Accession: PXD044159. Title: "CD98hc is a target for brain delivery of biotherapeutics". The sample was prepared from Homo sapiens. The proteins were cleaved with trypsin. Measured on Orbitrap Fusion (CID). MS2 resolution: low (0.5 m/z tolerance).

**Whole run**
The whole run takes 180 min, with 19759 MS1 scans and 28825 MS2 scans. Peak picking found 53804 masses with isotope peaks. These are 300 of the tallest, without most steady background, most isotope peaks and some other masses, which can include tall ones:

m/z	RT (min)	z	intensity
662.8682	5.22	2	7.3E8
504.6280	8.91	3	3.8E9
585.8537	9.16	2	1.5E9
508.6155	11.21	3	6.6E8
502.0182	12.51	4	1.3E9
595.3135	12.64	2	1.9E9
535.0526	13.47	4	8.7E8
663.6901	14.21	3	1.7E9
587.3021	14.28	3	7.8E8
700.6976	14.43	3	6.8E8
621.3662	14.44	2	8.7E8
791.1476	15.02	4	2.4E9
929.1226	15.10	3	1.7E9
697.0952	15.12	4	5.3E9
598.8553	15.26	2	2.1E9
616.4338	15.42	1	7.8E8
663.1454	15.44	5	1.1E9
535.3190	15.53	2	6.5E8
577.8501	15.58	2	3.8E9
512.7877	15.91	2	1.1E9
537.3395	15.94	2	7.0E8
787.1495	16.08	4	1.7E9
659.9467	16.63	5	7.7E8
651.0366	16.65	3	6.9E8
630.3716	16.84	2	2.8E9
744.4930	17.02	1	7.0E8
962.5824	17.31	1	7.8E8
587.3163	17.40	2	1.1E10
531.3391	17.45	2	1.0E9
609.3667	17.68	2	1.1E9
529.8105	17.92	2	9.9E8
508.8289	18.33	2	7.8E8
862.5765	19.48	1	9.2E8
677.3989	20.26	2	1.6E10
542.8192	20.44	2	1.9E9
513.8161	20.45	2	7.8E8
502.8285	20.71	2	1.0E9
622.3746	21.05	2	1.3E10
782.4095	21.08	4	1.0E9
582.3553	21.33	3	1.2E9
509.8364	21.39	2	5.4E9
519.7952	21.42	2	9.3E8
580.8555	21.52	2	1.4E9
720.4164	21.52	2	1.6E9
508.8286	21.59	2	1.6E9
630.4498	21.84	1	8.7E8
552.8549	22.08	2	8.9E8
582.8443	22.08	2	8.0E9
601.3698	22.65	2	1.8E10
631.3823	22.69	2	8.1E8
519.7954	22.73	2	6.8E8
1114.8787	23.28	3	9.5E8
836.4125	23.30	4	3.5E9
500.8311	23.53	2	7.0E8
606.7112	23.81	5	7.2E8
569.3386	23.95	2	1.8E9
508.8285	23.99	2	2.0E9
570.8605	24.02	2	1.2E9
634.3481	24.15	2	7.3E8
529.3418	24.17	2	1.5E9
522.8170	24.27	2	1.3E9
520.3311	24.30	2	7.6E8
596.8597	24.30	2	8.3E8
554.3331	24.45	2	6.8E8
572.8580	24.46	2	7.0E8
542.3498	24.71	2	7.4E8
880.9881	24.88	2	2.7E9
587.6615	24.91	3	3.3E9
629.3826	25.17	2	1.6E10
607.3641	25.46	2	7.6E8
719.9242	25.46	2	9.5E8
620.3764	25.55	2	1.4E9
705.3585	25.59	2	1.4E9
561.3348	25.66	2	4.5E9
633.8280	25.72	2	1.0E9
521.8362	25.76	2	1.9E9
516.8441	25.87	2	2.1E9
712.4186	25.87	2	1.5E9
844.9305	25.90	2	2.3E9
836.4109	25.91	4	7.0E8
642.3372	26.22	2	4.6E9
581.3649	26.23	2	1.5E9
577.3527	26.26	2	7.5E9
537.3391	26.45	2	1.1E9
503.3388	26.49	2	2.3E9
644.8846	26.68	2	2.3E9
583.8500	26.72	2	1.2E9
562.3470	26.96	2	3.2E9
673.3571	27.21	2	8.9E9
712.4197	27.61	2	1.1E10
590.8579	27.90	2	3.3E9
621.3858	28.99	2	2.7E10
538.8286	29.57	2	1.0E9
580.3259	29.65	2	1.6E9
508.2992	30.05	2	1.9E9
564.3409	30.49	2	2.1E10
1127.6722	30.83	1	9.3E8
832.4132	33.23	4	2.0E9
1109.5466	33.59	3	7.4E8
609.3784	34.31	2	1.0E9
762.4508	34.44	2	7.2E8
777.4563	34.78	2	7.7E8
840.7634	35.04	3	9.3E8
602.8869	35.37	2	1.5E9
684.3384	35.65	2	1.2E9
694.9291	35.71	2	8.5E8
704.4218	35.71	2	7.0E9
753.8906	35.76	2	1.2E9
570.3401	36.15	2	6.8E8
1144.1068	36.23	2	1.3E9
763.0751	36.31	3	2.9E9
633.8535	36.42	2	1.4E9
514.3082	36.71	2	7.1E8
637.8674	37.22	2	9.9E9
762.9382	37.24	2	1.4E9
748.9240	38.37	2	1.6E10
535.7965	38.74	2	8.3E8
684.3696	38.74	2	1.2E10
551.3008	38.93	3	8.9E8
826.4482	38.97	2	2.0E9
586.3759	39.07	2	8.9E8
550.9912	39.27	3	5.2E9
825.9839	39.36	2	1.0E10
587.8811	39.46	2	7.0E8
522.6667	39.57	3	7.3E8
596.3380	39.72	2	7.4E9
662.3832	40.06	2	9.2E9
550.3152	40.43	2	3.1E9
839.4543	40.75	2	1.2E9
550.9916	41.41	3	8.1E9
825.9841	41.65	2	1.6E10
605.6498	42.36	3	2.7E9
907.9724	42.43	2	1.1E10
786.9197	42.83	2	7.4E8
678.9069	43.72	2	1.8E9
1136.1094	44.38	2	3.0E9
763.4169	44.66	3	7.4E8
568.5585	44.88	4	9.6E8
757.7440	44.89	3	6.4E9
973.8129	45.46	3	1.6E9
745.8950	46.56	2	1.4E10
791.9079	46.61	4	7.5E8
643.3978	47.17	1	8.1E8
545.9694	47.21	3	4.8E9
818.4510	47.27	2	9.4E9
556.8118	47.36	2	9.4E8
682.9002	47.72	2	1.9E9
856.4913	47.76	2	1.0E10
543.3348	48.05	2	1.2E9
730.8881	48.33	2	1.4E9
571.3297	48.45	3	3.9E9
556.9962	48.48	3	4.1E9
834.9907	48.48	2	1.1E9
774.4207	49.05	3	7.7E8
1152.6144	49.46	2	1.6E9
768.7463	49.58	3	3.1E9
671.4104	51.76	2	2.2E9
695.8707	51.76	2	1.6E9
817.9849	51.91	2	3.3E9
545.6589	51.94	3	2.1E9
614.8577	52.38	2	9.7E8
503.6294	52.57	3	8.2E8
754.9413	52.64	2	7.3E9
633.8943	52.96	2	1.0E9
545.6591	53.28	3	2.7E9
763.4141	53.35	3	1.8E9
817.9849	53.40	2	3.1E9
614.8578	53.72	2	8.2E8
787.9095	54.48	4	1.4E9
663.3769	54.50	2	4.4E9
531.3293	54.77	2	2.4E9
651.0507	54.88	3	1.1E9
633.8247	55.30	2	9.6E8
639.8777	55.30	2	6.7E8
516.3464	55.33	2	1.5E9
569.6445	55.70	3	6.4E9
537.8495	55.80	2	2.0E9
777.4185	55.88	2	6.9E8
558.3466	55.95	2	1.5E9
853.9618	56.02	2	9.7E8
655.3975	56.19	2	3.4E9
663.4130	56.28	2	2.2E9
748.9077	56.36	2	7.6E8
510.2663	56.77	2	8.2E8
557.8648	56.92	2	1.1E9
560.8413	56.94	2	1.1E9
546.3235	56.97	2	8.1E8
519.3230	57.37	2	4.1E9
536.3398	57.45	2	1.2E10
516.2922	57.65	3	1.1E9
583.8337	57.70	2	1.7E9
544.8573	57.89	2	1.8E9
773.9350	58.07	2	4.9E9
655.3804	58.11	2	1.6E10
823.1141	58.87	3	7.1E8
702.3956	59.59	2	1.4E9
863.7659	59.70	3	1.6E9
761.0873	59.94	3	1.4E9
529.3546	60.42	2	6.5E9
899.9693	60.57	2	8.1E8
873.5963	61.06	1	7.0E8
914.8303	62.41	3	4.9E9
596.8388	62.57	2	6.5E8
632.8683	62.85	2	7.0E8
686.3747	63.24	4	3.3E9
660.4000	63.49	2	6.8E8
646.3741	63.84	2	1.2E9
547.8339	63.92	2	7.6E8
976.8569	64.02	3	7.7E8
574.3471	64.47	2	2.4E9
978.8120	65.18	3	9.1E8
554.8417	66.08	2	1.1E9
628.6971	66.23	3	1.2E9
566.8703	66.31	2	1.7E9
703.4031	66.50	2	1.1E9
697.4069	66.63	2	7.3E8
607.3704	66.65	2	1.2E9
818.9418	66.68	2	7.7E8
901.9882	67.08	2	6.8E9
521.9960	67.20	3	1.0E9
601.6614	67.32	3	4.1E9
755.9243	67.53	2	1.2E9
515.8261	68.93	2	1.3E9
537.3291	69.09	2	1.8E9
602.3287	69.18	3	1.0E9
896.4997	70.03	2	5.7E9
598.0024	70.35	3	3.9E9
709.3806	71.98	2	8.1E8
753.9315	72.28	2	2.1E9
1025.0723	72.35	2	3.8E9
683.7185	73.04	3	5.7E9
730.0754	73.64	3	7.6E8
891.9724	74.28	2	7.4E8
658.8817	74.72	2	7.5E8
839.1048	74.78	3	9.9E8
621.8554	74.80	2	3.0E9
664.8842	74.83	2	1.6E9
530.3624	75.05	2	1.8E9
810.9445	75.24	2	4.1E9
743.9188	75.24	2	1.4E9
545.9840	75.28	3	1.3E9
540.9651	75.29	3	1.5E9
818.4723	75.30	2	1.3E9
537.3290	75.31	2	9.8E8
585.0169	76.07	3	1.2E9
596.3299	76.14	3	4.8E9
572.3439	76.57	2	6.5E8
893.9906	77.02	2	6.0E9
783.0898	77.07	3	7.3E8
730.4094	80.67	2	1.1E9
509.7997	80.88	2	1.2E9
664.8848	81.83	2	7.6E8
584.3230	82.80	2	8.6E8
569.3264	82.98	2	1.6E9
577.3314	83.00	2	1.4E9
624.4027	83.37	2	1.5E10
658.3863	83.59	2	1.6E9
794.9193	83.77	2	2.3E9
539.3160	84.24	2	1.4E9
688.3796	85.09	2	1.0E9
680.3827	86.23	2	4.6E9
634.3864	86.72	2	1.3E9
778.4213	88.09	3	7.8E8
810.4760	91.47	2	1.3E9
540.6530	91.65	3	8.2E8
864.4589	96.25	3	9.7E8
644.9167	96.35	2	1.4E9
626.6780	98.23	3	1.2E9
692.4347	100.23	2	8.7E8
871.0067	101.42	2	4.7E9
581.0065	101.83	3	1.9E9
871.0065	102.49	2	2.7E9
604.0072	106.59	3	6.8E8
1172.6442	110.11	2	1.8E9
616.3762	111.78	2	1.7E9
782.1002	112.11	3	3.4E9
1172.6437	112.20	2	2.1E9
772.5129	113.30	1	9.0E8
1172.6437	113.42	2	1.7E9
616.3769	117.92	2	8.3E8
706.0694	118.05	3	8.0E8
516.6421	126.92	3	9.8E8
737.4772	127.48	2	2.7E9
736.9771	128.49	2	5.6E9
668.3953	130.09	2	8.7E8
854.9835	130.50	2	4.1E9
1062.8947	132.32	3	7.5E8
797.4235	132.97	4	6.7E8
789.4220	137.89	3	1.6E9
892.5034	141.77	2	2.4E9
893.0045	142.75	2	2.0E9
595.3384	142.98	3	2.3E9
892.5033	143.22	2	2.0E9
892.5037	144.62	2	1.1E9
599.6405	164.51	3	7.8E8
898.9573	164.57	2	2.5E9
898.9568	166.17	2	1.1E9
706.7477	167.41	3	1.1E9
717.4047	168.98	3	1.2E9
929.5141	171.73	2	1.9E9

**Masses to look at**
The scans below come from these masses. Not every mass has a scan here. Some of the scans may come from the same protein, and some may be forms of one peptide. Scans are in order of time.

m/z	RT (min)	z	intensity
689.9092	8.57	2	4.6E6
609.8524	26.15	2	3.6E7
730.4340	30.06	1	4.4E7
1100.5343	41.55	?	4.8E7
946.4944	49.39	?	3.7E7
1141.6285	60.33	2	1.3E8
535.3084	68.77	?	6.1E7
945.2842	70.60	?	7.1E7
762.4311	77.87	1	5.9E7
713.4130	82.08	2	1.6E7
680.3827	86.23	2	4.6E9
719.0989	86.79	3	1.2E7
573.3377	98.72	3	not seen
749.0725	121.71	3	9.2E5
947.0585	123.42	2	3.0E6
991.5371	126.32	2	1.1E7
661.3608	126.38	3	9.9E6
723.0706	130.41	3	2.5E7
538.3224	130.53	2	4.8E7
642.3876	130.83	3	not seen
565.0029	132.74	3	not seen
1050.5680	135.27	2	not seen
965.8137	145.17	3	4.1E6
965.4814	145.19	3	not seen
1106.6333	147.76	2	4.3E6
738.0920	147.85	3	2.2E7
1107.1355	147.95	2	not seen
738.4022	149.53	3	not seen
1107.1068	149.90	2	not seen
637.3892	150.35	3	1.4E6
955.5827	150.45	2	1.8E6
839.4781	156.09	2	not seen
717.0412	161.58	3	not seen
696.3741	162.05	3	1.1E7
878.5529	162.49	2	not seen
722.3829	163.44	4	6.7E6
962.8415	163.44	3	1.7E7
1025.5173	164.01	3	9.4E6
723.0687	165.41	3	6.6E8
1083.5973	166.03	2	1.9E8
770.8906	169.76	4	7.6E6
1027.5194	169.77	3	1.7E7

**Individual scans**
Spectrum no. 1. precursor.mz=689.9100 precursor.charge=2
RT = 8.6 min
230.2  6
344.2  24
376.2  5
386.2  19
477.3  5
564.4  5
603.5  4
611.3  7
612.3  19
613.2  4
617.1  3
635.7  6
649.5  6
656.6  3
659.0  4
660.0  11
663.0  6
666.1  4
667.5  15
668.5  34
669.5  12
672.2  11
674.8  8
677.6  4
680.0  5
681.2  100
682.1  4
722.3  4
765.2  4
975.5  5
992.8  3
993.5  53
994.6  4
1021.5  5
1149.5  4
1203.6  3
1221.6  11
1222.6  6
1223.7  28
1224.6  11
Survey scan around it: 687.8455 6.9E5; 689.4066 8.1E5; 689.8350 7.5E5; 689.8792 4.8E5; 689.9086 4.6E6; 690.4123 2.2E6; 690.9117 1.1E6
Proposed sequence: (tmt)-RPSSSASTK(tmt), confident, 99%
Fragment ions:
y1	376.2
y2	477.3
y3	564.4
y5	722.3
y8	993.5
b1	386.2
prec-H2O++	681.2
y8 isotope	994.6

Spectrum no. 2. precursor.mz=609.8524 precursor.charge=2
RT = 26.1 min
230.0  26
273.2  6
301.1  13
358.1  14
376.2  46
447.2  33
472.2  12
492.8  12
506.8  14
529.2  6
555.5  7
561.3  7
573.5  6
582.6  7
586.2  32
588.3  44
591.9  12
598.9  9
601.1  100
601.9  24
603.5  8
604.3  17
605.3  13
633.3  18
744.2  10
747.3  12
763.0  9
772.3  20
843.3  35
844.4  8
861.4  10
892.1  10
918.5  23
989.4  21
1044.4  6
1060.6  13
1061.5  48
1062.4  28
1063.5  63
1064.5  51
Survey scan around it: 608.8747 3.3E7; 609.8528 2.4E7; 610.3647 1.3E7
Proposed sequence: (tmt)-AGNNWAK(tmt), confident, 99%
Fragment ions:
y1	376.2
y2	447.2
y3	633.3
y4	747.3
y5	861.4
y6	918.5
b1	301.1
b2	358.1
b3	472.2
b4	586.2
b5	772.3
b6	843.3
a1	273.2
prec-H2O++	601.1

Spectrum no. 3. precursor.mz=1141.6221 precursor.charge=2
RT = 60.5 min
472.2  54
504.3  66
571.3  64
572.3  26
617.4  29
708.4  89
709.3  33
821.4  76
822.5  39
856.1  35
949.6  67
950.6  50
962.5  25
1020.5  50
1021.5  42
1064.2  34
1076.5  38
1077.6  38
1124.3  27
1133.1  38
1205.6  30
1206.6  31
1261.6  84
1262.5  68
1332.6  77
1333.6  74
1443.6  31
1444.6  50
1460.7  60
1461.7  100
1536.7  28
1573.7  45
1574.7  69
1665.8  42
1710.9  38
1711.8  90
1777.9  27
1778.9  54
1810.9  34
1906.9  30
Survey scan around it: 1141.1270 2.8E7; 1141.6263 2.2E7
Proposed sequence: (tmt)-EIVHIQAGQ(deam)C(cam)GNQIGAK(tmt), tentative, 45%; else (tmt)-EIVHLQAGQ(deam)C(cam)GNQIGAK(tmt), tentative, 45%; else (tmt)-EIVHIQAGQC(cam)GNQ(deam)IGAK(tmt), doubtful, 10%
Fragment ions for the leading candidate:
y3	504.3
y4	617.4
y8	1076.5
y9	1205.6
y10	1262.5
y11	1333.6
y12	1461.7
y13	1574.7
y14	1711.8
y15	1810.9
y16++	962.5
b2	472.2
b3	571.3
b4	708.4
b5	821.4
b6	949.6
b7	1020.5
b8	1077.6
b9	1206.6
b13	1665.8
b14	1778.9
b16	1906.9
b3 isotope	572.3
b4 isotope	709.3
b5 isotope	822.5
b6 isotope	950.6

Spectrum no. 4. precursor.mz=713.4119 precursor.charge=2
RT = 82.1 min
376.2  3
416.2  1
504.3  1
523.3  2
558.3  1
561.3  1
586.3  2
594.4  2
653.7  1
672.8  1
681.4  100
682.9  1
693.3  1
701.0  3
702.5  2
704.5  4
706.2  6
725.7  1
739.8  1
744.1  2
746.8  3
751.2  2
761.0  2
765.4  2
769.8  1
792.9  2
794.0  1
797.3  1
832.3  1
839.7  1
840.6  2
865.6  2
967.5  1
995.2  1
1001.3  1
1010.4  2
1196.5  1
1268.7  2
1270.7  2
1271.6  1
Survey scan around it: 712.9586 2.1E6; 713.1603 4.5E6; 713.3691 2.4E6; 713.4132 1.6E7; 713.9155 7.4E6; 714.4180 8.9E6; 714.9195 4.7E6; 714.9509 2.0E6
Proposed sequence: (tmt)-ENIM(ox)VAFK(tmt), fairly confident, 90%
Fragment ions:
y1	376.2
prec-H2O++	704.5

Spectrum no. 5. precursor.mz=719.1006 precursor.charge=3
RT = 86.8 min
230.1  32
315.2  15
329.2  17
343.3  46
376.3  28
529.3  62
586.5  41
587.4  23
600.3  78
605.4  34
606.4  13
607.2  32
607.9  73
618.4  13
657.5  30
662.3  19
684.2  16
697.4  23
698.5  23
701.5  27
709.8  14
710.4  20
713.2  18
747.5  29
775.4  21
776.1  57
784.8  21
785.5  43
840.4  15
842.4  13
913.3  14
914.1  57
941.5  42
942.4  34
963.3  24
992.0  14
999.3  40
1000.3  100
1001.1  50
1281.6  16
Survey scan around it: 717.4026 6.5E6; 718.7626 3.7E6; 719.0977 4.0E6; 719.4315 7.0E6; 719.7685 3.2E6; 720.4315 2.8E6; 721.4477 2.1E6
Proposed sequence: no reliable match

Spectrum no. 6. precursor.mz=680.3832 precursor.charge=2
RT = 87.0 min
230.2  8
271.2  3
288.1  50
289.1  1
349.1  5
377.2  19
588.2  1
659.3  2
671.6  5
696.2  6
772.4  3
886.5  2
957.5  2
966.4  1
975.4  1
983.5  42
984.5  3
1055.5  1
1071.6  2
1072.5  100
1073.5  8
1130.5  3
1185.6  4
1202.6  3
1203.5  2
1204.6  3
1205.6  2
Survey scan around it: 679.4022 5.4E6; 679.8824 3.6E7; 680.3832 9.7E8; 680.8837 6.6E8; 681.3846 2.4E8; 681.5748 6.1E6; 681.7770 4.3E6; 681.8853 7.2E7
Proposed sequence: (tmt)-FPGQLNADLR, confident, 99%
Fragment ions:
y2	288.1
y9	983.5
b1	377.2
b4	659.3
b5	772.4
b7	957.5
b8	1072.5
b9	1185.6
y2-NH3	271.2
y9-NH3	966.4
b8-NH3	1055.5
a1	349.1
y9 isotope	984.5
b8 isotope	1073.5

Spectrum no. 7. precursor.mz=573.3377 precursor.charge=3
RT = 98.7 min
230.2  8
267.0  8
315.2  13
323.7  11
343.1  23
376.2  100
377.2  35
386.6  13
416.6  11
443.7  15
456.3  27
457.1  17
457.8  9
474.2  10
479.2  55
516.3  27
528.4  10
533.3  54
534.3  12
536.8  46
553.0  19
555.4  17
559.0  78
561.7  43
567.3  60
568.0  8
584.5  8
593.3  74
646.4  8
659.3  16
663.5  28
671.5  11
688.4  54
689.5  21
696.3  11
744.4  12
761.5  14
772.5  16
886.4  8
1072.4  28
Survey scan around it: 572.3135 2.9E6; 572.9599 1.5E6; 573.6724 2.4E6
Compared with scan 6, this peptide measures about 358.24 Da heavier. Recurring here: scan 6's b4, b5 and b8. Moved by the same mass: that scan's y2 to 646.4 (y3 here).
Proposed sequence: (tmt)-FPGQLNADLR(cit)K(tmt), fairly confident, 90%
Fragment ions:
y1	376.2
y2	533.3
y2++	267.0
y3	646.4
y3++	323.7
y4	761.5
y5++	416.6
y10++	671.5
b2	474.2
b4	659.3
b5	772.5
b5++	386.6
b6	886.4
b6++	443.7
b7++	479.2
b8	1072.4
b8++	536.8
b9++	593.3
y2-NH3	516.3
y4-NH3	744.4
b2-H2O	456.3
b9-H2O++	584.5
prec-H2O+++	567.3
y2 isotope	534.3

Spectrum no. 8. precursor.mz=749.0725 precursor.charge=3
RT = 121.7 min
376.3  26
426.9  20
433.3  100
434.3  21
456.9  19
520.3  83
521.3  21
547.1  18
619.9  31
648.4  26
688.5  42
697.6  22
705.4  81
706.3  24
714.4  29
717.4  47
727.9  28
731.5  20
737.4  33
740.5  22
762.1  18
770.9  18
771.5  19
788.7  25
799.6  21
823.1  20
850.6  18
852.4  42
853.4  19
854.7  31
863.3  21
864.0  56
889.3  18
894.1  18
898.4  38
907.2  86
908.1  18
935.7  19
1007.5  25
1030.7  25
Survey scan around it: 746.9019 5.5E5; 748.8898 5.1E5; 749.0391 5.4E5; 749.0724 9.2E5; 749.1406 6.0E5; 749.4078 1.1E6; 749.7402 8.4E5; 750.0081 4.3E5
Proposed sequence: VHLSTGELGIIDSAFGQSGK(tmt), fairly confident, 90%
Fragment ions:
y1	376.3
y2	433.3
y3	520.3
y4	648.4
y5	705.4
y6	852.4
y6++	426.9
y10++	619.9
y15++	854.7
b10	1007.5
b14++	697.6
b15++	770.9
b16++	799.6
b17++	863.3
b18++	907.2
b19++	935.7
b14-H2O++	688.5
y2 isotope	434.3
y3 isotope	521.3
y6 isotope	853.4

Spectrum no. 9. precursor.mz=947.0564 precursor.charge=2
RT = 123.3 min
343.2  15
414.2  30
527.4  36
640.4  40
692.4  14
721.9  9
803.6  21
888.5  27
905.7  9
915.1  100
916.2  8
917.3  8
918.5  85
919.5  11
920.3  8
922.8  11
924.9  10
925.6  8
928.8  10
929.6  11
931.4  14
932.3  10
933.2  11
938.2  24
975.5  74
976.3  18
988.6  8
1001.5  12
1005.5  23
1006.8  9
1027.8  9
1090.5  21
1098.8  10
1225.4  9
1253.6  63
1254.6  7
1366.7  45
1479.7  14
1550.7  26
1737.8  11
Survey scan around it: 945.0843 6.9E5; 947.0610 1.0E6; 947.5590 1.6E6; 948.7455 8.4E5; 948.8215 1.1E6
Proposed sequence: (tmt)-IAIIYDSPVTNTK(tmt), confident, 99%
Fragment ions:
y4	692.4
y6	888.5
y7	975.5
y8	1090.5
y9	1253.6
y10	1366.7
y11	1479.7
y12	1550.7
b1	343.2
b2	414.2
b3	527.4
b4	640.4
b5	803.6
b6	918.5
b7	1005.5
prec-H2O++	938.2
b6 isotope	919.5
y7 isotope	976.3
y9 isotope	1254.6

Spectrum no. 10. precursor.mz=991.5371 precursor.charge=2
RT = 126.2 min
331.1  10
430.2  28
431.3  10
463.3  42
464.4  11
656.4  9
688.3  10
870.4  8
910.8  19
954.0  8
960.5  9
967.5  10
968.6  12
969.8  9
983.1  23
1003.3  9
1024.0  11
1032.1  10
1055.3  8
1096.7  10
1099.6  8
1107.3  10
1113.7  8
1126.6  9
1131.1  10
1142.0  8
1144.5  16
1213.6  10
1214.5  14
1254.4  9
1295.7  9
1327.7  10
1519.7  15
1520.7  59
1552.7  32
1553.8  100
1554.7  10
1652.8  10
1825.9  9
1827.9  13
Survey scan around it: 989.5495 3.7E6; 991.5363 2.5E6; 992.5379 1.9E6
Proposed sequence: (tmt)-TVPELTQQMFDSK(tmt), confident, 99%
Fragment ions:
y2	463.3
y8	1213.6
y11	1552.7
b1	331.1
b2	430.2
b4	656.4
b6	870.4
b8	1126.6
b11	1519.7
y6-NH3	967.5
b2 isotope	431.3
y2 isotope	464.4

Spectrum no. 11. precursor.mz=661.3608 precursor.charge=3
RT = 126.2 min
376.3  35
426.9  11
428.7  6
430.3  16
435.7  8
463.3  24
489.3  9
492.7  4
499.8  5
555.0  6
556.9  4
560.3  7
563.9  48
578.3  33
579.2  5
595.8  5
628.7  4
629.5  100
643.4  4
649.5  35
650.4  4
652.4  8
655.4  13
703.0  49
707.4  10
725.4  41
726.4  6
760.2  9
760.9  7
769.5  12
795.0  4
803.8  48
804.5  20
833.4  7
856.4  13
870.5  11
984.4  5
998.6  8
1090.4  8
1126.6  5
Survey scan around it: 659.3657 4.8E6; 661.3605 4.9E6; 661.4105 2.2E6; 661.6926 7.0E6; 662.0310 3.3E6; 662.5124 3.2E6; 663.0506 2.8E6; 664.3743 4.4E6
The same neutral mass as scan 10, in a different charge state and at about the same time. Shared peaks include that scan's b2, b6, b8 and y2.
Proposed sequence: (tmt)-TVPELTQQMFDSK(tmt), confident, 99%
Fragment ions:
y1	376.3
y2	463.3
y3	578.3
y4	725.4
y5	856.4
y5++	428.7
y6	984.4
y6++	492.7
y7++	556.9
b2	430.3
b5	769.5
b6	870.5
b6++	435.7
b7	998.6
b7++	499.8
b8	1126.6
b8++	563.9
b9++	629.5
b10++	703.0
b11++	760.2
b12++	803.8
y3-H2O	560.3
y4-H2O	707.4
b6-H2O++	426.9
b8-H2O++	555.0
b12-H2O++	795.0
y3 isotope	579.2
y4 isotope	726.4

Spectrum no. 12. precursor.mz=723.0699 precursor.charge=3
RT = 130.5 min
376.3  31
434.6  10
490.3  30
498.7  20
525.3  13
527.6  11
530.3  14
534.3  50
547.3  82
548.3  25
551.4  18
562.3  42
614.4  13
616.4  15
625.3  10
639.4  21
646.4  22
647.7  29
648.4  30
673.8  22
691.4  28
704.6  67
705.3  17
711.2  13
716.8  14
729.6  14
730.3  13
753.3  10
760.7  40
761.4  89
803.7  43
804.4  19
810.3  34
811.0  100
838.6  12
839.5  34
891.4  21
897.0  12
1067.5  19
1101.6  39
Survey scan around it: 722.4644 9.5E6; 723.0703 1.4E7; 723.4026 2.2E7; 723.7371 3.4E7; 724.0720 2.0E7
Proposed sequence: (tmt)-TYSWDNAQ(deam)VLLVGNK(tmt), tentative, 50%; else (tmt)-TYSWDNAQVILVGNK(tmt) selected as M+1, doubtful, 35%
Fragment ions for the leading candidate:
y1	376.3
y2	490.3
y3	547.3
y4	646.4
b6++	498.7
b7	1067.5
b7++	534.3
b9++	648.4
b11++	761.4
b12++	811.0
b13++	839.5
y3-NH3	530.3
b7-H2O++	525.3
b9-H2O++	639.4
y3 isotope	548.3

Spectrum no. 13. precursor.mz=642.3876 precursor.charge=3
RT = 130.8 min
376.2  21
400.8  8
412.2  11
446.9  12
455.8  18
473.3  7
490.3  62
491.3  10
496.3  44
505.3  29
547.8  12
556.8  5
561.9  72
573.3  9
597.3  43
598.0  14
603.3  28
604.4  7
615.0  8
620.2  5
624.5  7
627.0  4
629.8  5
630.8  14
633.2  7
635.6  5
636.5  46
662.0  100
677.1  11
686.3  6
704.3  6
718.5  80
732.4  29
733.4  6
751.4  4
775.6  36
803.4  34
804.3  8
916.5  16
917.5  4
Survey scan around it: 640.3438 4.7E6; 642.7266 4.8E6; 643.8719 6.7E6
Proposed sequence: (tmt)-ITELHSVIAELNK(tmt), confident, 99%
Fragment ions:
y1	376.2
y2	490.3
y3	603.3
y4	732.4
y5	803.4
y6	916.5
y10++	677.1
b3	573.3
b4	686.3
b5++	412.2
b6++	455.8
b7++	505.3
b8++	561.9
b9++	597.3
b10++	662.0
b11++	718.5
b12++	775.6
y2-NH3	473.3
b6-H2O++	446.9
b7-H2O++	496.3
prec-H2O+++	636.5
y2 isotope	491.3
y3 isotope	604.4
y4 isotope	733.4
y5 isotope	804.3
y6 isotope	917.5

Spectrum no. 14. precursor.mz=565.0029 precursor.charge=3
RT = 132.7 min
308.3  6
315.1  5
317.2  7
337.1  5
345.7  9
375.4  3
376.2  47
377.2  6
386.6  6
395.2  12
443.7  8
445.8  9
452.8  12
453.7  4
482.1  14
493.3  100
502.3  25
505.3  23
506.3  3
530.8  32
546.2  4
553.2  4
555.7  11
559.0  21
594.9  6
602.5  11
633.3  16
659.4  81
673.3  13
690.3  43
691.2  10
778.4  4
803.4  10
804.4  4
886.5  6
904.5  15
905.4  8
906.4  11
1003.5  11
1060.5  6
Proposed sequence: (tmt)-LFEALTVGQEK(tmt), confident, 99%
Fragment ions:
y1	376.2
y2	505.3
y3	633.3
y3++	317.2
y5++	395.2
y6++	445.8
y9++	602.5
b5	803.4
b6	904.5
b6++	452.8
b8	1060.5
b8++	530.8
b9++	594.9
b10++	659.4
b6-H2O	886.5
b6-H2O++	443.7
y4++ or b4++	345.7
b7-H2O++ or y7-H2O++	493.3
y7++ or b7++	502.3
y4-NH3 or b4-NH3	673.3
y4 or b4	690.3
y7 or b7	1003.5
prec-H2O+++	559.0
y1 isotope	377.2
y2 isotope	506.3
b5 isotope	804.4
b6 isotope	905.4

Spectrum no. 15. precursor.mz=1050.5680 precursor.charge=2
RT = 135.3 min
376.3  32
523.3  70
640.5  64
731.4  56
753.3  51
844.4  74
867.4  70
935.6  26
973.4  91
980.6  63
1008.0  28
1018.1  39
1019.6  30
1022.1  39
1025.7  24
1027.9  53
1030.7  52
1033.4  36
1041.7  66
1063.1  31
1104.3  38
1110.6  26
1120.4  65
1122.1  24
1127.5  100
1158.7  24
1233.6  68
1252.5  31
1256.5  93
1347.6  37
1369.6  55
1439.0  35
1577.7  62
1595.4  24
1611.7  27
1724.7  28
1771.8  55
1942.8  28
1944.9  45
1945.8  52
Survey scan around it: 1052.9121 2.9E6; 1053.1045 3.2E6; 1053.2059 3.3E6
Proposed sequence: (tmt)-VC(cam)NQIEFLNTEFK(tmt), confident, 99%
Fragment ions:
y1	376.3
y2	523.3
y4	753.3
y5	867.4
y6	980.6
y7	1127.5
y8	1256.5
y9	1369.6
y11	1611.7
y12	1771.8
b4	731.4
b5	844.4
b6	973.4
b7	1120.4
b8	1233.6
b9	1347.6
b11	1577.7
b12	1724.7
y7-NH3	1110.6
prec-H2O++	1041.7

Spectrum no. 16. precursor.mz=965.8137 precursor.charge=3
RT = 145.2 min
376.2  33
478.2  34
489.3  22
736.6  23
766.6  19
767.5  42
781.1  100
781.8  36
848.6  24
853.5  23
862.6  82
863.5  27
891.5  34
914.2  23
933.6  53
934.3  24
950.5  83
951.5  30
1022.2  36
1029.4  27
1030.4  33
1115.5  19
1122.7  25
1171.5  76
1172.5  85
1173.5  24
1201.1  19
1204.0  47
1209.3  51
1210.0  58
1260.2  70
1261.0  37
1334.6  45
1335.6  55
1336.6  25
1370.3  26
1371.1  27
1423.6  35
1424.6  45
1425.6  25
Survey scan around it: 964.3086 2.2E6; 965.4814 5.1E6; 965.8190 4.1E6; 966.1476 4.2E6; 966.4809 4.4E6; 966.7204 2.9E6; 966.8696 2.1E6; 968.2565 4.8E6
Proposed sequence: (tmt)-FTPPLEDSC(cam)FHYGFN(deam)SNYLK(tmt), tentative, 45%; else (tmt)-FTPPLEDSC(cam)FHYGFNSNYLK(tmt) selected as M+1, tentative, 40%
Either deamidation, or the instrument picked a heavier isotope.
Fragment ions for the leading candidate:
y1	376.2
y2	489.3
y4	766.6
y7	1115.5
y8	1172.5
y9	1335.6
y13++	933.6
y18++	1210.0
y19++	1260.2
b2	478.2
b7	1029.4
b10	1423.6
b11++	781.1
b12++	862.6
b15++	1022.2
b17++	1122.7
b18++	1204.0
y5 or b12-H2O++	853.5
y8 isotope	1173.5
y9 isotope	1336.6

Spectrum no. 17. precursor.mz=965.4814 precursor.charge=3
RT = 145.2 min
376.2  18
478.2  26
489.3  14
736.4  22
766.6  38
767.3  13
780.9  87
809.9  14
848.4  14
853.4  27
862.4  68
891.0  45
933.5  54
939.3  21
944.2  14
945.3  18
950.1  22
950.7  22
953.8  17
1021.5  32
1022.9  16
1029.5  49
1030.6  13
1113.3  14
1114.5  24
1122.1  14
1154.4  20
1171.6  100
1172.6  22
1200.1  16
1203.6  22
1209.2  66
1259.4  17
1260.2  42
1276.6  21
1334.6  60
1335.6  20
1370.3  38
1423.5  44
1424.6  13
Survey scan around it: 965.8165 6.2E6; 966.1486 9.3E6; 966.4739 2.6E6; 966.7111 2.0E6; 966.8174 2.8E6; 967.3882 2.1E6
Proposed sequence: (tmt)-FTPPLEDSC(cam)FHYGFNSNYLK(tmt), confident, 99%
Fragment ions:
y1	376.2
y2	489.3
y4	766.6
y5	853.4
y7	1114.5
y8	1171.6
y9	1334.6
y10++	736.4
y11++	809.9
y13++	933.5
y18++	1209.2
b2	478.2
b7	1029.5
b9	1276.6
b10	1423.5
b11++	780.9
b12++	862.4
b13++	891.0
b15++	1021.5
b17++	1122.1
b18++	1203.6
b19++	1260.2
y18-H2O++	1200.1
b7 isotope	1030.6
y8 isotope	1172.6
y9 isotope	1335.6
b10 isotope	1424.6

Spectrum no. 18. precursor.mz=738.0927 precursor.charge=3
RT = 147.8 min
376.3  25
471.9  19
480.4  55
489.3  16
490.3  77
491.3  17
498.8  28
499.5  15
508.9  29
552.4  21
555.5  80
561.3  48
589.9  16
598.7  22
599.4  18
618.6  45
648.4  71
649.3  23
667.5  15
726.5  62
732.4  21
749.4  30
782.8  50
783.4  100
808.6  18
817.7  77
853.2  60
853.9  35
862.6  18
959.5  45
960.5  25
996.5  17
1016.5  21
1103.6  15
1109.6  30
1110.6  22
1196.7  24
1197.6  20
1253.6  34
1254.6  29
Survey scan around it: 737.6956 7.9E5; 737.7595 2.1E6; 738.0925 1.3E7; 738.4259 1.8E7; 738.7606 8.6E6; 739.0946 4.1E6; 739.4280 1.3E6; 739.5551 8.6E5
Proposed sequence: (tmt)-LPQVAEEISGPLTSANK(tmt), confident, 99%
Fragment ions:
y1	376.3
y2	490.3
y3	561.3
y4	648.4
y5	749.4
y7	959.5
y7++	480.4
y8	1016.5
y8++	508.9
y9	1103.6
y9++	552.4
b4	667.5
b7	996.5
b7++	498.8
b8	1109.6
b8++	555.5
b9	1196.7
b9++	598.7
b10	1253.6
b13++	782.8
b9-H2O++	589.9
b10-H2O++	618.6
b14-H2O++	817.7
b15-H2O++	853.2
y2 isotope	491.3
y4 isotope	649.3
y7 isotope	960.5
b8 isotope	1110.6
b9 isotope	1197.6
b10 isotope	1254.6

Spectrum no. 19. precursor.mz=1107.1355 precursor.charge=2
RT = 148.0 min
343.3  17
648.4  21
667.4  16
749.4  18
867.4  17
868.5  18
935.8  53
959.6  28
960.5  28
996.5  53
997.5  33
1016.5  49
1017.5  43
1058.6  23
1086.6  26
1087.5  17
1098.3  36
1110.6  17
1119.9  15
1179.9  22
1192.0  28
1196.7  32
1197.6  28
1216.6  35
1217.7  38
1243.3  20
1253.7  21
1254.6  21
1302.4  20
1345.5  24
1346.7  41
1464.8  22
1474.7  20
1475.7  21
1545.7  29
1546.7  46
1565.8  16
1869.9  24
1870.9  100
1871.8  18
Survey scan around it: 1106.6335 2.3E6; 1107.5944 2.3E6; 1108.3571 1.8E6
Proposed sequence: (tmt)-LPQVAEEISGPLTSANK(tmt) selected as M+1, tentative, 50%; else (tmt)-LPQ(deam)VAEEISGPLTSANK(tmt), doubtful, 10%
Either deamidation, or the instrument picked a heavier isotope.
Fragment ions for the leading candidate:
y4	648.4
y5	749.4
y7	959.6
y8	1016.5
y10	1216.6
y11	1345.5
y12	1474.7
y13	1545.7
y16	1869.9
y16++	935.8
b1	343.3
b4	667.4
b6	867.4
b7	996.5
b9	1196.7
b10	1253.7
y9-NH3	1086.6
b13-H2O	1546.7
b7 isotope	997.5
y9-NH3 isotope	1087.5
b9 isotope	1197.6
y12 isotope	1475.7

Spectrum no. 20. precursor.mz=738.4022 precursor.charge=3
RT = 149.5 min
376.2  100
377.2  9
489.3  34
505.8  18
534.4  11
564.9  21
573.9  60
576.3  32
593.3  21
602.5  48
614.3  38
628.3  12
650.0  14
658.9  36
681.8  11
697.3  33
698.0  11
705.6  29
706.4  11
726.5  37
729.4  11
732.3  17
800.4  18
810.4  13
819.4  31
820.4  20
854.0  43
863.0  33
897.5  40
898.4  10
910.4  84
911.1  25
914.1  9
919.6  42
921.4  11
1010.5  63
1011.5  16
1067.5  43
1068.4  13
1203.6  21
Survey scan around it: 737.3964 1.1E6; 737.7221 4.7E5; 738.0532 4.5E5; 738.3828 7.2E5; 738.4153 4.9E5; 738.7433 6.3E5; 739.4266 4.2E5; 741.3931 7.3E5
Proposed sequence: (tmt)-VGPMPWLGPQTDESIK(tmt), fairly confident, 90%
Fragment ions:
y1	376.2
y2	489.3
y3	576.3
y5	820.4
y6	921.4
y8++	573.9
y9	1203.6
y9++	602.5
y10++	658.9
y12++	800.4
b4	614.3
b6	897.5
b7	1010.5
b7++	505.8
b8	1067.5
b8++	534.4
b11++	697.3
b13++	819.4
b14++	863.0
b15++	919.6
y8-H2O++	564.9
y9-H2O++	593.3
y10-H2O++	650.0
b13-H2O++	810.4
b14-H2O++	854.0
b15-H2O++	910.4
y1 isotope	377.2
b6 isotope	898.4
b7 isotope	1011.5
b8 isotope	1068.4

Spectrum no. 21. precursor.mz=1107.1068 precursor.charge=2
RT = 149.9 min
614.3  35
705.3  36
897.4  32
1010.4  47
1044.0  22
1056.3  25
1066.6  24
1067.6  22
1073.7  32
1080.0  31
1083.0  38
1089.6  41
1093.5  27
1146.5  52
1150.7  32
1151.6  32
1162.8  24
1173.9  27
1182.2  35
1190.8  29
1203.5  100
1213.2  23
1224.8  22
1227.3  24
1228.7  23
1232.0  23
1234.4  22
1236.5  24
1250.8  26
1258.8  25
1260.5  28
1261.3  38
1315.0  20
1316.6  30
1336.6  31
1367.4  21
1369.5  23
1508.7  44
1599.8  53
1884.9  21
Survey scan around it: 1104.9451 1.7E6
The same neutral mass as scan 20, in a different charge state and at about the same time. Shared peaks include scan 20's b4, b6, b7 and y9.
Proposed sequence: (tmt)-VGPMPWLGPQTDESIK(tmt), fairly confident, 90%
Fragment ions:
y4	705.3
y8	1146.5
y9	1203.5
y10	1316.6
y12	1599.8
y15	1884.9
b4	614.3
b6	897.4
b7	1010.4
b12	1508.7

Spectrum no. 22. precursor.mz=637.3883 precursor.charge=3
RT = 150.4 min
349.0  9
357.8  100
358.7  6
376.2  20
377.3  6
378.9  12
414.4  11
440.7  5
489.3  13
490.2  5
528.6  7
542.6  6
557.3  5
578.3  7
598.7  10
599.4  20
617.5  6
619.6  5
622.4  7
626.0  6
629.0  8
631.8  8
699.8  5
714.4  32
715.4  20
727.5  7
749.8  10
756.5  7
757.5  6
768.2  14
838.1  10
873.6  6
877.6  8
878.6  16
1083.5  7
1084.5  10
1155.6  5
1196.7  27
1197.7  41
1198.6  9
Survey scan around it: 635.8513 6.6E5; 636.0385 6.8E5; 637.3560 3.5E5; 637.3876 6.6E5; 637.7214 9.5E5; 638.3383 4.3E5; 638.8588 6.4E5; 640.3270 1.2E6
Proposed sequence: VTLVVGASQDIIPQLK(tmt), confident, 99%
Fragment ions:
y1	376.2
y2	489.3
y3	617.5
y4	714.4
y4++	357.8
y5++	414.4
y7++	528.6
y11++	699.8
y12++	749.8
b8	727.5
b11	1083.5
b11++	542.6
b12	1196.7
b12++	598.7
b15++	768.2
b7-H2O	622.4
prec-H2O+++	631.8
y1 isotope	377.3
y2 isotope	490.2
y4 isotope	715.4

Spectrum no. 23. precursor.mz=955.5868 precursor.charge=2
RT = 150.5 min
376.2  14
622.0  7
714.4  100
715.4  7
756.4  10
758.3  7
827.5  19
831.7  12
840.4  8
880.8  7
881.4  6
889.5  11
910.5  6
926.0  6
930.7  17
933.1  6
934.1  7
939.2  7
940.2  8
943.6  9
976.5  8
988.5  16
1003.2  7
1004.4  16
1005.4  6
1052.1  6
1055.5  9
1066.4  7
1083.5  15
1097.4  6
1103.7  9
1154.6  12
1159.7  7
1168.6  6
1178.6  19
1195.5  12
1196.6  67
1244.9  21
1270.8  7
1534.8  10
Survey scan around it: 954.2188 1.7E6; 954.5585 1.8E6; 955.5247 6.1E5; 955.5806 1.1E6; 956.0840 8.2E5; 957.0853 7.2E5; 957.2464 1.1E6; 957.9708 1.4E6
Same neutral mass as scan 22, at another charge and at about the same time. Shared peaks include scan 22's b11, b12, y1 and y4.
Proposed sequence: VTLVVGASQDIIPQLK(tmt), fairly confident, 85%
Fragment ions:
y1	376.2
y4	714.4
y5	827.5
y7	1055.5
y9	1270.8
b11	1083.5
b12	1196.6
b15	1534.8
b11-NH3	1066.4
b12-H2O	1178.6
a12	1168.6
y4 isotope	715.4

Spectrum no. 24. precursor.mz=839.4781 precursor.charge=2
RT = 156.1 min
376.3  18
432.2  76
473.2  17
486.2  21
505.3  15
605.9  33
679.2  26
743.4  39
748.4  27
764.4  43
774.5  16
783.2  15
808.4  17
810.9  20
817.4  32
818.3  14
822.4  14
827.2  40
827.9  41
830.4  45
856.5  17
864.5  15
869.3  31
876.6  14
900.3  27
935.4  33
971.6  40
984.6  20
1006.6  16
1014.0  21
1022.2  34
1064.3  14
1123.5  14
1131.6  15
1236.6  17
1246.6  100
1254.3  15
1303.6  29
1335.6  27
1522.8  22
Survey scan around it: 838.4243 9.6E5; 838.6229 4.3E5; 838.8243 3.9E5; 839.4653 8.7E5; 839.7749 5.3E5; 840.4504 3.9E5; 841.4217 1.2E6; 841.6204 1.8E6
Proposed sequence: (tmt)-IGTLELGAFDGLSR, fairly confident, 90%
Fragment ions:
y4	432.2
y8	822.4
y9	935.4
y10	1064.3
y13	1335.6
b5	743.4
b6	856.5
b8	984.6
b9	1131.6
b10	1246.6
b11	1303.6
a3	473.2
prec-H2O++	830.4

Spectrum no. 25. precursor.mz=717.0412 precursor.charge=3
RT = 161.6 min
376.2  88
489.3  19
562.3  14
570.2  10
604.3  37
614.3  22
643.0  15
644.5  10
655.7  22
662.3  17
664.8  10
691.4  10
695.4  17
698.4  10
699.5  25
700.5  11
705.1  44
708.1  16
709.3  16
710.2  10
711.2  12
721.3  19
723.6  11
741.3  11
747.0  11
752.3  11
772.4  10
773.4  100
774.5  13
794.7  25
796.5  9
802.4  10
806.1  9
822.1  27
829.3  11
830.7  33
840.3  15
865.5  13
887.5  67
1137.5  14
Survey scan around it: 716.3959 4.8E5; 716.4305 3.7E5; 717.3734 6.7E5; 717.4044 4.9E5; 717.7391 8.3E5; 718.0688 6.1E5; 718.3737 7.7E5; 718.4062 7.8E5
Proposed sequence: (tmt)-FALNGEEFM(ox)NFDLK(tmt), confident, 99%
Fragment ions:
y1	376.2
y2	489.3
y3	604.3
y5	865.5
y11++	794.7
b8	1137.5
b9++	643.0
b11++	773.4
b12++	830.7
b13++	887.5
prec-H2O+++	711.2

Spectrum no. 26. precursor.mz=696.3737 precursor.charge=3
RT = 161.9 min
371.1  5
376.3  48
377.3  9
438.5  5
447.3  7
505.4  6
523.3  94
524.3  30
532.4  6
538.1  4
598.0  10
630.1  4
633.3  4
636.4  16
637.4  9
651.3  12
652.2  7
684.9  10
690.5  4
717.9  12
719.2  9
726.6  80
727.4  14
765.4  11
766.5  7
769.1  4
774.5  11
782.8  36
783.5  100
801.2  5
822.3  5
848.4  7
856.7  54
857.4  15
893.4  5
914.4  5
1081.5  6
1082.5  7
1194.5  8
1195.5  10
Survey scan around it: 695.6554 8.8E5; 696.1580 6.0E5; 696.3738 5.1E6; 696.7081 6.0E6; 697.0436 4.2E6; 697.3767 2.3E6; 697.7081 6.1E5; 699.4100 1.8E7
Proposed sequence: MSATFIGNSTAIQELFK(tmt), confident, 99%
Fragment ions:
y1	376.3
y2	523.3
y3	636.4
y4	765.4
y5	893.4
y5++	447.3
b5	538.1
b6	651.3
b8	822.3
b11	1081.5
b12	1194.5
b12++	598.0
b14++	726.6
b15++	782.8
b16++	856.7
y2-H2O	505.4
b11-H2O++	532.4
y1 isotope	377.3
y2 isotope	524.3

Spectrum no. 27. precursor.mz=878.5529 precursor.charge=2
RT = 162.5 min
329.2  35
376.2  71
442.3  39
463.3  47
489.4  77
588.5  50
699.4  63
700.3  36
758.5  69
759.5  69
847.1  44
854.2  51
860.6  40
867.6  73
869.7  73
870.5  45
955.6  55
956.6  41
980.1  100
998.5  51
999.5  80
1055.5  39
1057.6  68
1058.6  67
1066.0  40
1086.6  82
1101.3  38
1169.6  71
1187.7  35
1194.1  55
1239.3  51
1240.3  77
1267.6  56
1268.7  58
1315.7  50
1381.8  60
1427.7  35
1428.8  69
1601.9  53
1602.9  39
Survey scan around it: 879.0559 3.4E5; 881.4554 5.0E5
Proposed sequence: (tmt)-VIQEGLEGLVLK(tmt), confident, 99%
Fragment ions:
y1	376.2
y2	489.4
y3	588.5
y5	758.5
y8	1057.6
y11	1427.7
b1	329.2
b2	442.3
b4	699.4
b7	998.5
b8	1055.5
b10	1267.6
prec-H2O++	869.7
b4 isotope	700.3

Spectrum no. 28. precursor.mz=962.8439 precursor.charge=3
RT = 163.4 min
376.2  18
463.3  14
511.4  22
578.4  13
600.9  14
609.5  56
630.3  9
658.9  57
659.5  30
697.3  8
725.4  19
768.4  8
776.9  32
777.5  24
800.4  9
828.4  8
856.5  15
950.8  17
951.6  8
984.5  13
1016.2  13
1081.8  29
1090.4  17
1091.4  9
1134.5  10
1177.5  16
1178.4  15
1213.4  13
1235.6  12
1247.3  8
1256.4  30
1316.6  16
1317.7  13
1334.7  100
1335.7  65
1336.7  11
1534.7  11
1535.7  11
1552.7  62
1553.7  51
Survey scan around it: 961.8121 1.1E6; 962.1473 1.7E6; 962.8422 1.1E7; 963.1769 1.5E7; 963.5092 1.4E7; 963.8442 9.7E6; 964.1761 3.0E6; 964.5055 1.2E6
Relative to scan 11, the neutral mass is about 904.45 Da heavier. The peaks in common include scan 11's y1, y2, y3, y4, y5 and y6. Shifted by that mass, divided by the ion's charge: that scan's b2 to 1334.7 (b10 here), b8++ to 1016.2 (b16++ here), b9++ to 1081.8 (b17++ here), b12++ to 1256.4 (b20++ here).
Proposed sequence: (tmt)-GSQQYR(cit)ALTVPELTQQMFDSK(tmt), fairly confident, 90%
Fragment ions:
y1	376.2
y2	463.3
y3	578.4
y4	725.4
y5	856.5
y6	984.5
y11	1552.7
y11++	776.9
b4	630.3
b7++	511.4
b8	1134.5
b9	1235.6
b10	1334.7
b16++	1016.2
b17++	1081.8
b20++	1256.4
b10-H2O++	658.9
b13-H2O++	828.4
b20-H2O++	1247.3
y11-NH3++ or y11-H2O++	768.4
b10 isotope	1335.7
y11 isotope	1553.7

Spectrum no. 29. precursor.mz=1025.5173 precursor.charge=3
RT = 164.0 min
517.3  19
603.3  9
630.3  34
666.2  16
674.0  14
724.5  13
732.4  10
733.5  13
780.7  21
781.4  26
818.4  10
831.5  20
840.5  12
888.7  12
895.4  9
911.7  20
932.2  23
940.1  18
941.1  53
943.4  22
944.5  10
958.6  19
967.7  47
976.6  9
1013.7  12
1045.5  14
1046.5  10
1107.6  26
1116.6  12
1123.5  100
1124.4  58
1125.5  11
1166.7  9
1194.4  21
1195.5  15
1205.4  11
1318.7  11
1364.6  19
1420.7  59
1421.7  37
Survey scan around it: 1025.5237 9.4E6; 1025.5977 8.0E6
Proposed sequence: (tmt)-SLSSDVQVATFTLTNSAPMTQSFQER, fairly confident, 90%
Fragment ions:
y5	666.2
y7	895.4
y9	1123.5
y10	1194.4
b3	517.3
b6	818.4
b8	1045.5
b9	1116.6
b11	1364.6
b12++	733.5
b14++	840.5
b16++	941.1
b17++	976.6
b21++	1205.4
b14-H2O++	831.5
b17-H2O++	967.7
b8 isotope	1046.5
y9 isotope	1124.4
y10 isotope	1195.5

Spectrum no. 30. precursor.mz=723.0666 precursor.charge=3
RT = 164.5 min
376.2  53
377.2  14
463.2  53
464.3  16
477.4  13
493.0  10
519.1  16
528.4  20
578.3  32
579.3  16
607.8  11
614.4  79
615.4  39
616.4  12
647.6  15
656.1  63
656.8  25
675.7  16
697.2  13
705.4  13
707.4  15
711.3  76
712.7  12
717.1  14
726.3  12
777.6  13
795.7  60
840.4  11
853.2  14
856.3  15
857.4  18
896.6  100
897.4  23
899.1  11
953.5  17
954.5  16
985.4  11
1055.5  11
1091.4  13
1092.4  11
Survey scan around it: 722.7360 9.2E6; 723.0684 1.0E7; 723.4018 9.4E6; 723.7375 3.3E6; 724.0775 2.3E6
Compared with scan 28, the neutral mass is about 719.33 Da lighter. Shared peaks include scan 28's y1, y2, y3 and y5. Moved by the same mass, divided by the ion's charge: that scan's b16++ to 656.1 (b10++ here), b20++ to 896.6 (b14++ here).
Proposed sequence: (tmt)-ALTVPELTQQ(deam)MFDSK(tmt), leaning, 65%; else (tmt)-ALTVPELTQ(deam)QMFDSK(tmt), doubtful, 10%
The doubt is over which residue is modified.
Fragment ions for the leading candidate:
y1	376.2
y2	463.2
y3	578.3
y5	856.3
y6	985.4
y8++	607.8
y11++	777.6
b4	614.4
b5	711.3
b6	840.4
b7	953.5
b7++	477.4
b10++	656.1
b12++	795.7
b13++	853.2
b14++	896.6
prec-H2O+++	717.1
y1 isotope	377.2
y2 isotope	464.3
y3 isotope	579.3
b4 isotope	615.4

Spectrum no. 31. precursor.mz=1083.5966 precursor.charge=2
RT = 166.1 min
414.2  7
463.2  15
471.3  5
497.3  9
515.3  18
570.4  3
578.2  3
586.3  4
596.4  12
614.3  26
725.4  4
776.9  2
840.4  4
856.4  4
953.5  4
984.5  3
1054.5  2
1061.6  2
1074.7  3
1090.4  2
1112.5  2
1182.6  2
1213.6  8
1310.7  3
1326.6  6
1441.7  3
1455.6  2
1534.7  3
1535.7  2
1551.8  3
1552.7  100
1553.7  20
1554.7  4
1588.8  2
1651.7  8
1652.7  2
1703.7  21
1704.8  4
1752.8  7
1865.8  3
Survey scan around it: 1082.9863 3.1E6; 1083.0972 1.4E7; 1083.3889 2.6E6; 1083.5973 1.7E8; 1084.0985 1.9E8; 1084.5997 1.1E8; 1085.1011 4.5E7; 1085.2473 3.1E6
Relative to scan 11, this peptide measures about 184.12 Da heavier. Recurring here: scan 11's y2, y3, y4, y5 and y6. Shifted by that mass: scan 11's b2 to 614.3 (b4 here), b5 to 953.5 (b7 here), b6 to 1054.5 (b8 here), b7 to 1182.6 (b9 here), b8 to 1310.7 (b10 here).
Proposed sequence: (tmt)-ALTVPELTQQMFDSK(tmt), confident, 99%
Fragment ions:
y2	463.2
y3	578.2
y4	725.4
y5	856.4
y6	984.5
y7	1112.5
y8	1213.6
y9	1326.6
y10	1455.6
y11	1552.7
y11++	776.9
y12	1651.7
y13	1752.8
y14	1865.8
b2	414.2
b3	515.3
b4	614.3
b6	840.4
b7	953.5
b8	1054.5
b9	1182.6
b10	1310.7
b11	1441.7
b12	1588.8
b13	1703.7
y11-H2O	1534.7
b3-H2O	497.3
b4-H2O	596.4
a4	586.3
prec-H2O++	1074.7
y11 isotope	1553.7
y12 isotope	1652.7
b13 isotope	1704.8

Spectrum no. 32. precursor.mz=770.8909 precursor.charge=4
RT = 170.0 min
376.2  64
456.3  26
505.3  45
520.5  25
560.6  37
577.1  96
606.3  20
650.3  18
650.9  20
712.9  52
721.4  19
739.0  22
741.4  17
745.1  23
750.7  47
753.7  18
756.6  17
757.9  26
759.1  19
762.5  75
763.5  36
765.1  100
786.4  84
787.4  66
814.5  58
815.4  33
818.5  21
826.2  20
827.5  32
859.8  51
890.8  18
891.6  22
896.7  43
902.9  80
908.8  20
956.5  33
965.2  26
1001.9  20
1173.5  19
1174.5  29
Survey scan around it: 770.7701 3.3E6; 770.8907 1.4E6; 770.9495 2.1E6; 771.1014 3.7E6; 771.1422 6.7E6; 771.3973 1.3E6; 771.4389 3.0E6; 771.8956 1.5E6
Proposed sequence: (tmt)-LLPFNPQLFQNNC(cam)GETEQDTEK(tmt), fairly confident, 90%
Fragment ions:
y1	376.2
y2	505.3
y3	606.3
y4	721.4
y12++	827.5
y13++	891.6
y14++	965.2
b2	456.3
b5	814.5
b7++	520.5
b13++	908.8
b15++	1001.9
y12-H2O++	818.5
b11-H2O++	762.5
b5 isotope	815.4

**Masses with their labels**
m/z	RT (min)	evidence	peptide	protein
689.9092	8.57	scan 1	(tmt)-RPSSSASTK(tmt)	SORBS1
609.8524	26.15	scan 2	(tmt)-AGNNWAK(tmt)	TUBB2A (or a close relative)
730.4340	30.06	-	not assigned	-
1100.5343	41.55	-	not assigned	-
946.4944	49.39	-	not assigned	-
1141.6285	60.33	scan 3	(tmt)-EIVHIQAGQ(deam)C(cam)GNQIGAK(tmt) (site uncertain)	TUBB2A (or a close relative)
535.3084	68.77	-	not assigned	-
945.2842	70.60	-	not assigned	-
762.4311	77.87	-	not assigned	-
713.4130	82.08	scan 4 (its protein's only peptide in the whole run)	(tmt)-ENIM(ox)VAFK(tmt)	AQP4 (rests on one peptide)
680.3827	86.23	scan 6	(tmt)-FPGQLNADLR	TUBB2A (or a close relative)
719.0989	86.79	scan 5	not assigned	-
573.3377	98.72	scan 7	(tmt)-FPGQLNADLR(cit)K(tmt)	TUBB2A (or a close relative)
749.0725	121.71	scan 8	VHLSTGELGIIDSAFGQSGK(tmt)	EEFSEC
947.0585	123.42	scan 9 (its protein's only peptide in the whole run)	(tmt)-IAIIYDSPVTNTK(tmt)	ACSS3 (rests on one peptide)
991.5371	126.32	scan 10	(tmt)-TVPELTQQMFDSK(tmt)	TUBB2A (or a close relative)
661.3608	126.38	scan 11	(tmt)-TVPELTQQMFDSK(tmt)	TUBB2A (or a close relative)
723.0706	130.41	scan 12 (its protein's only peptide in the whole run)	(tmt)-TYSWDNAQ(deam)VLLVGNK(tmt) (I or L uncertain)	RAB3C (or a close relative) (rests on one peptide)
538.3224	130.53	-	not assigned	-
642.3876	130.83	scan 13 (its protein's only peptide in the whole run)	(tmt)-ITELHSVIAELNK(tmt)	MCC (rests on one peptide)
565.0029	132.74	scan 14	(tmt)-LFEALTVGQEK(tmt)	DENND3
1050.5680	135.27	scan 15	(tmt)-VC(cam)NQIEFLNTEFK(tmt)	IFIT3
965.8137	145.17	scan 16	(tmt)-FTPPLEDSC(cam)FHYGFN(deam)SNYLK(tmt) (uncertain)	EPHX1
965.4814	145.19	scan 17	(tmt)-FTPPLEDSC(cam)FHYGFNSNYLK(tmt)	EPHX1
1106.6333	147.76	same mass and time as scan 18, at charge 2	(tmt)-LPQVAEEISGPLTSANK(tmt)	FLOT1
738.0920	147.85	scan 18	(tmt)-LPQVAEEISGPLTSANK(tmt)	FLOT1
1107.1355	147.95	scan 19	(tmt)-LPQVAEEISGPLTSANK(tmt) selected as M+1 (only a guess)	FLOT1, if the peptide is right
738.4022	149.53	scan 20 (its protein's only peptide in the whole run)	(tmt)-VGPMPWLGPQTDESIK(tmt)	FECH (rests on one peptide)
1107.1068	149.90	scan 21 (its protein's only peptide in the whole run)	(tmt)-VGPMPWLGPQTDESIK(tmt)	FECH (rests on one peptide)
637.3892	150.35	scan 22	VTLVVGASQDIIPQLK(tmt)	COMT
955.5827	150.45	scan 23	VTLVVGASQDIIPQLK(tmt)	COMT
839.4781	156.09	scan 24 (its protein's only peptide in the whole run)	(tmt)-IGTLELGAFDGLSR	LRIG1 (rests on one peptide)
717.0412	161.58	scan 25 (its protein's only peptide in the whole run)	(tmt)-FALNGEEFM(ox)NFDLK(tmt)	FCGRT (rests on one peptide)
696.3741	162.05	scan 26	MSATFIGNSTAIQELFK(tmt)	TUBB2A (or a close relative)
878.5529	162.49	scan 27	(tmt)-VIQEGLEGLVLK(tmt)	LIG3
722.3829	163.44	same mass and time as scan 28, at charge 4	(tmt)-GSQQYR(cit)ALTVPELTQQMFDSK(tmt)	TUBB2A (or a close relative)
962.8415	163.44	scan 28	(tmt)-GSQQYR(cit)ALTVPELTQQMFDSK(tmt)	TUBB2A (or a close relative)
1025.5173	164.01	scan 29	(tmt)-SLSSDVQVATFTLTNSAPMTQSFQER	ENDOD1
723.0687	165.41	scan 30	(tmt)-ALTVPELTQQ(deam)MFDSK(tmt) (uncertain)	TUBB2A (or a close relative), if the peptide is right
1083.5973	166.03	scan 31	(tmt)-ALTVPELTQQMFDSK(tmt)	TUBB2A (or a close relative)
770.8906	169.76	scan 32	(tmt)-LLPFNPQLFQNNC(cam)GETEQDTEK(tmt)	ENDOD1
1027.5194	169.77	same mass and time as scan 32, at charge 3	(tmt)-LLPFNPQLFQNNC(cam)GETEQDTEK(tmt)	ENDOD1

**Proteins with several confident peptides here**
- Scans 2, 3, 6, 7, 10, 11, 26, 28 and 31: 8 peptides of Tubulin beta-2A chain (TUBB2A, Q13885). These scans cover residues 3-19, 97-103, 242-252, 277-297 and 363-379 of its 445 residues. Each could also come from a close relative. Scan 30 may belong here too.
- Scans 29 and 32: 2 peptides of Endonuclease domain-containing 1 protein (ENDOD1, O94919). These scans cover residues 148-173 and 257-278 of its 500 residues.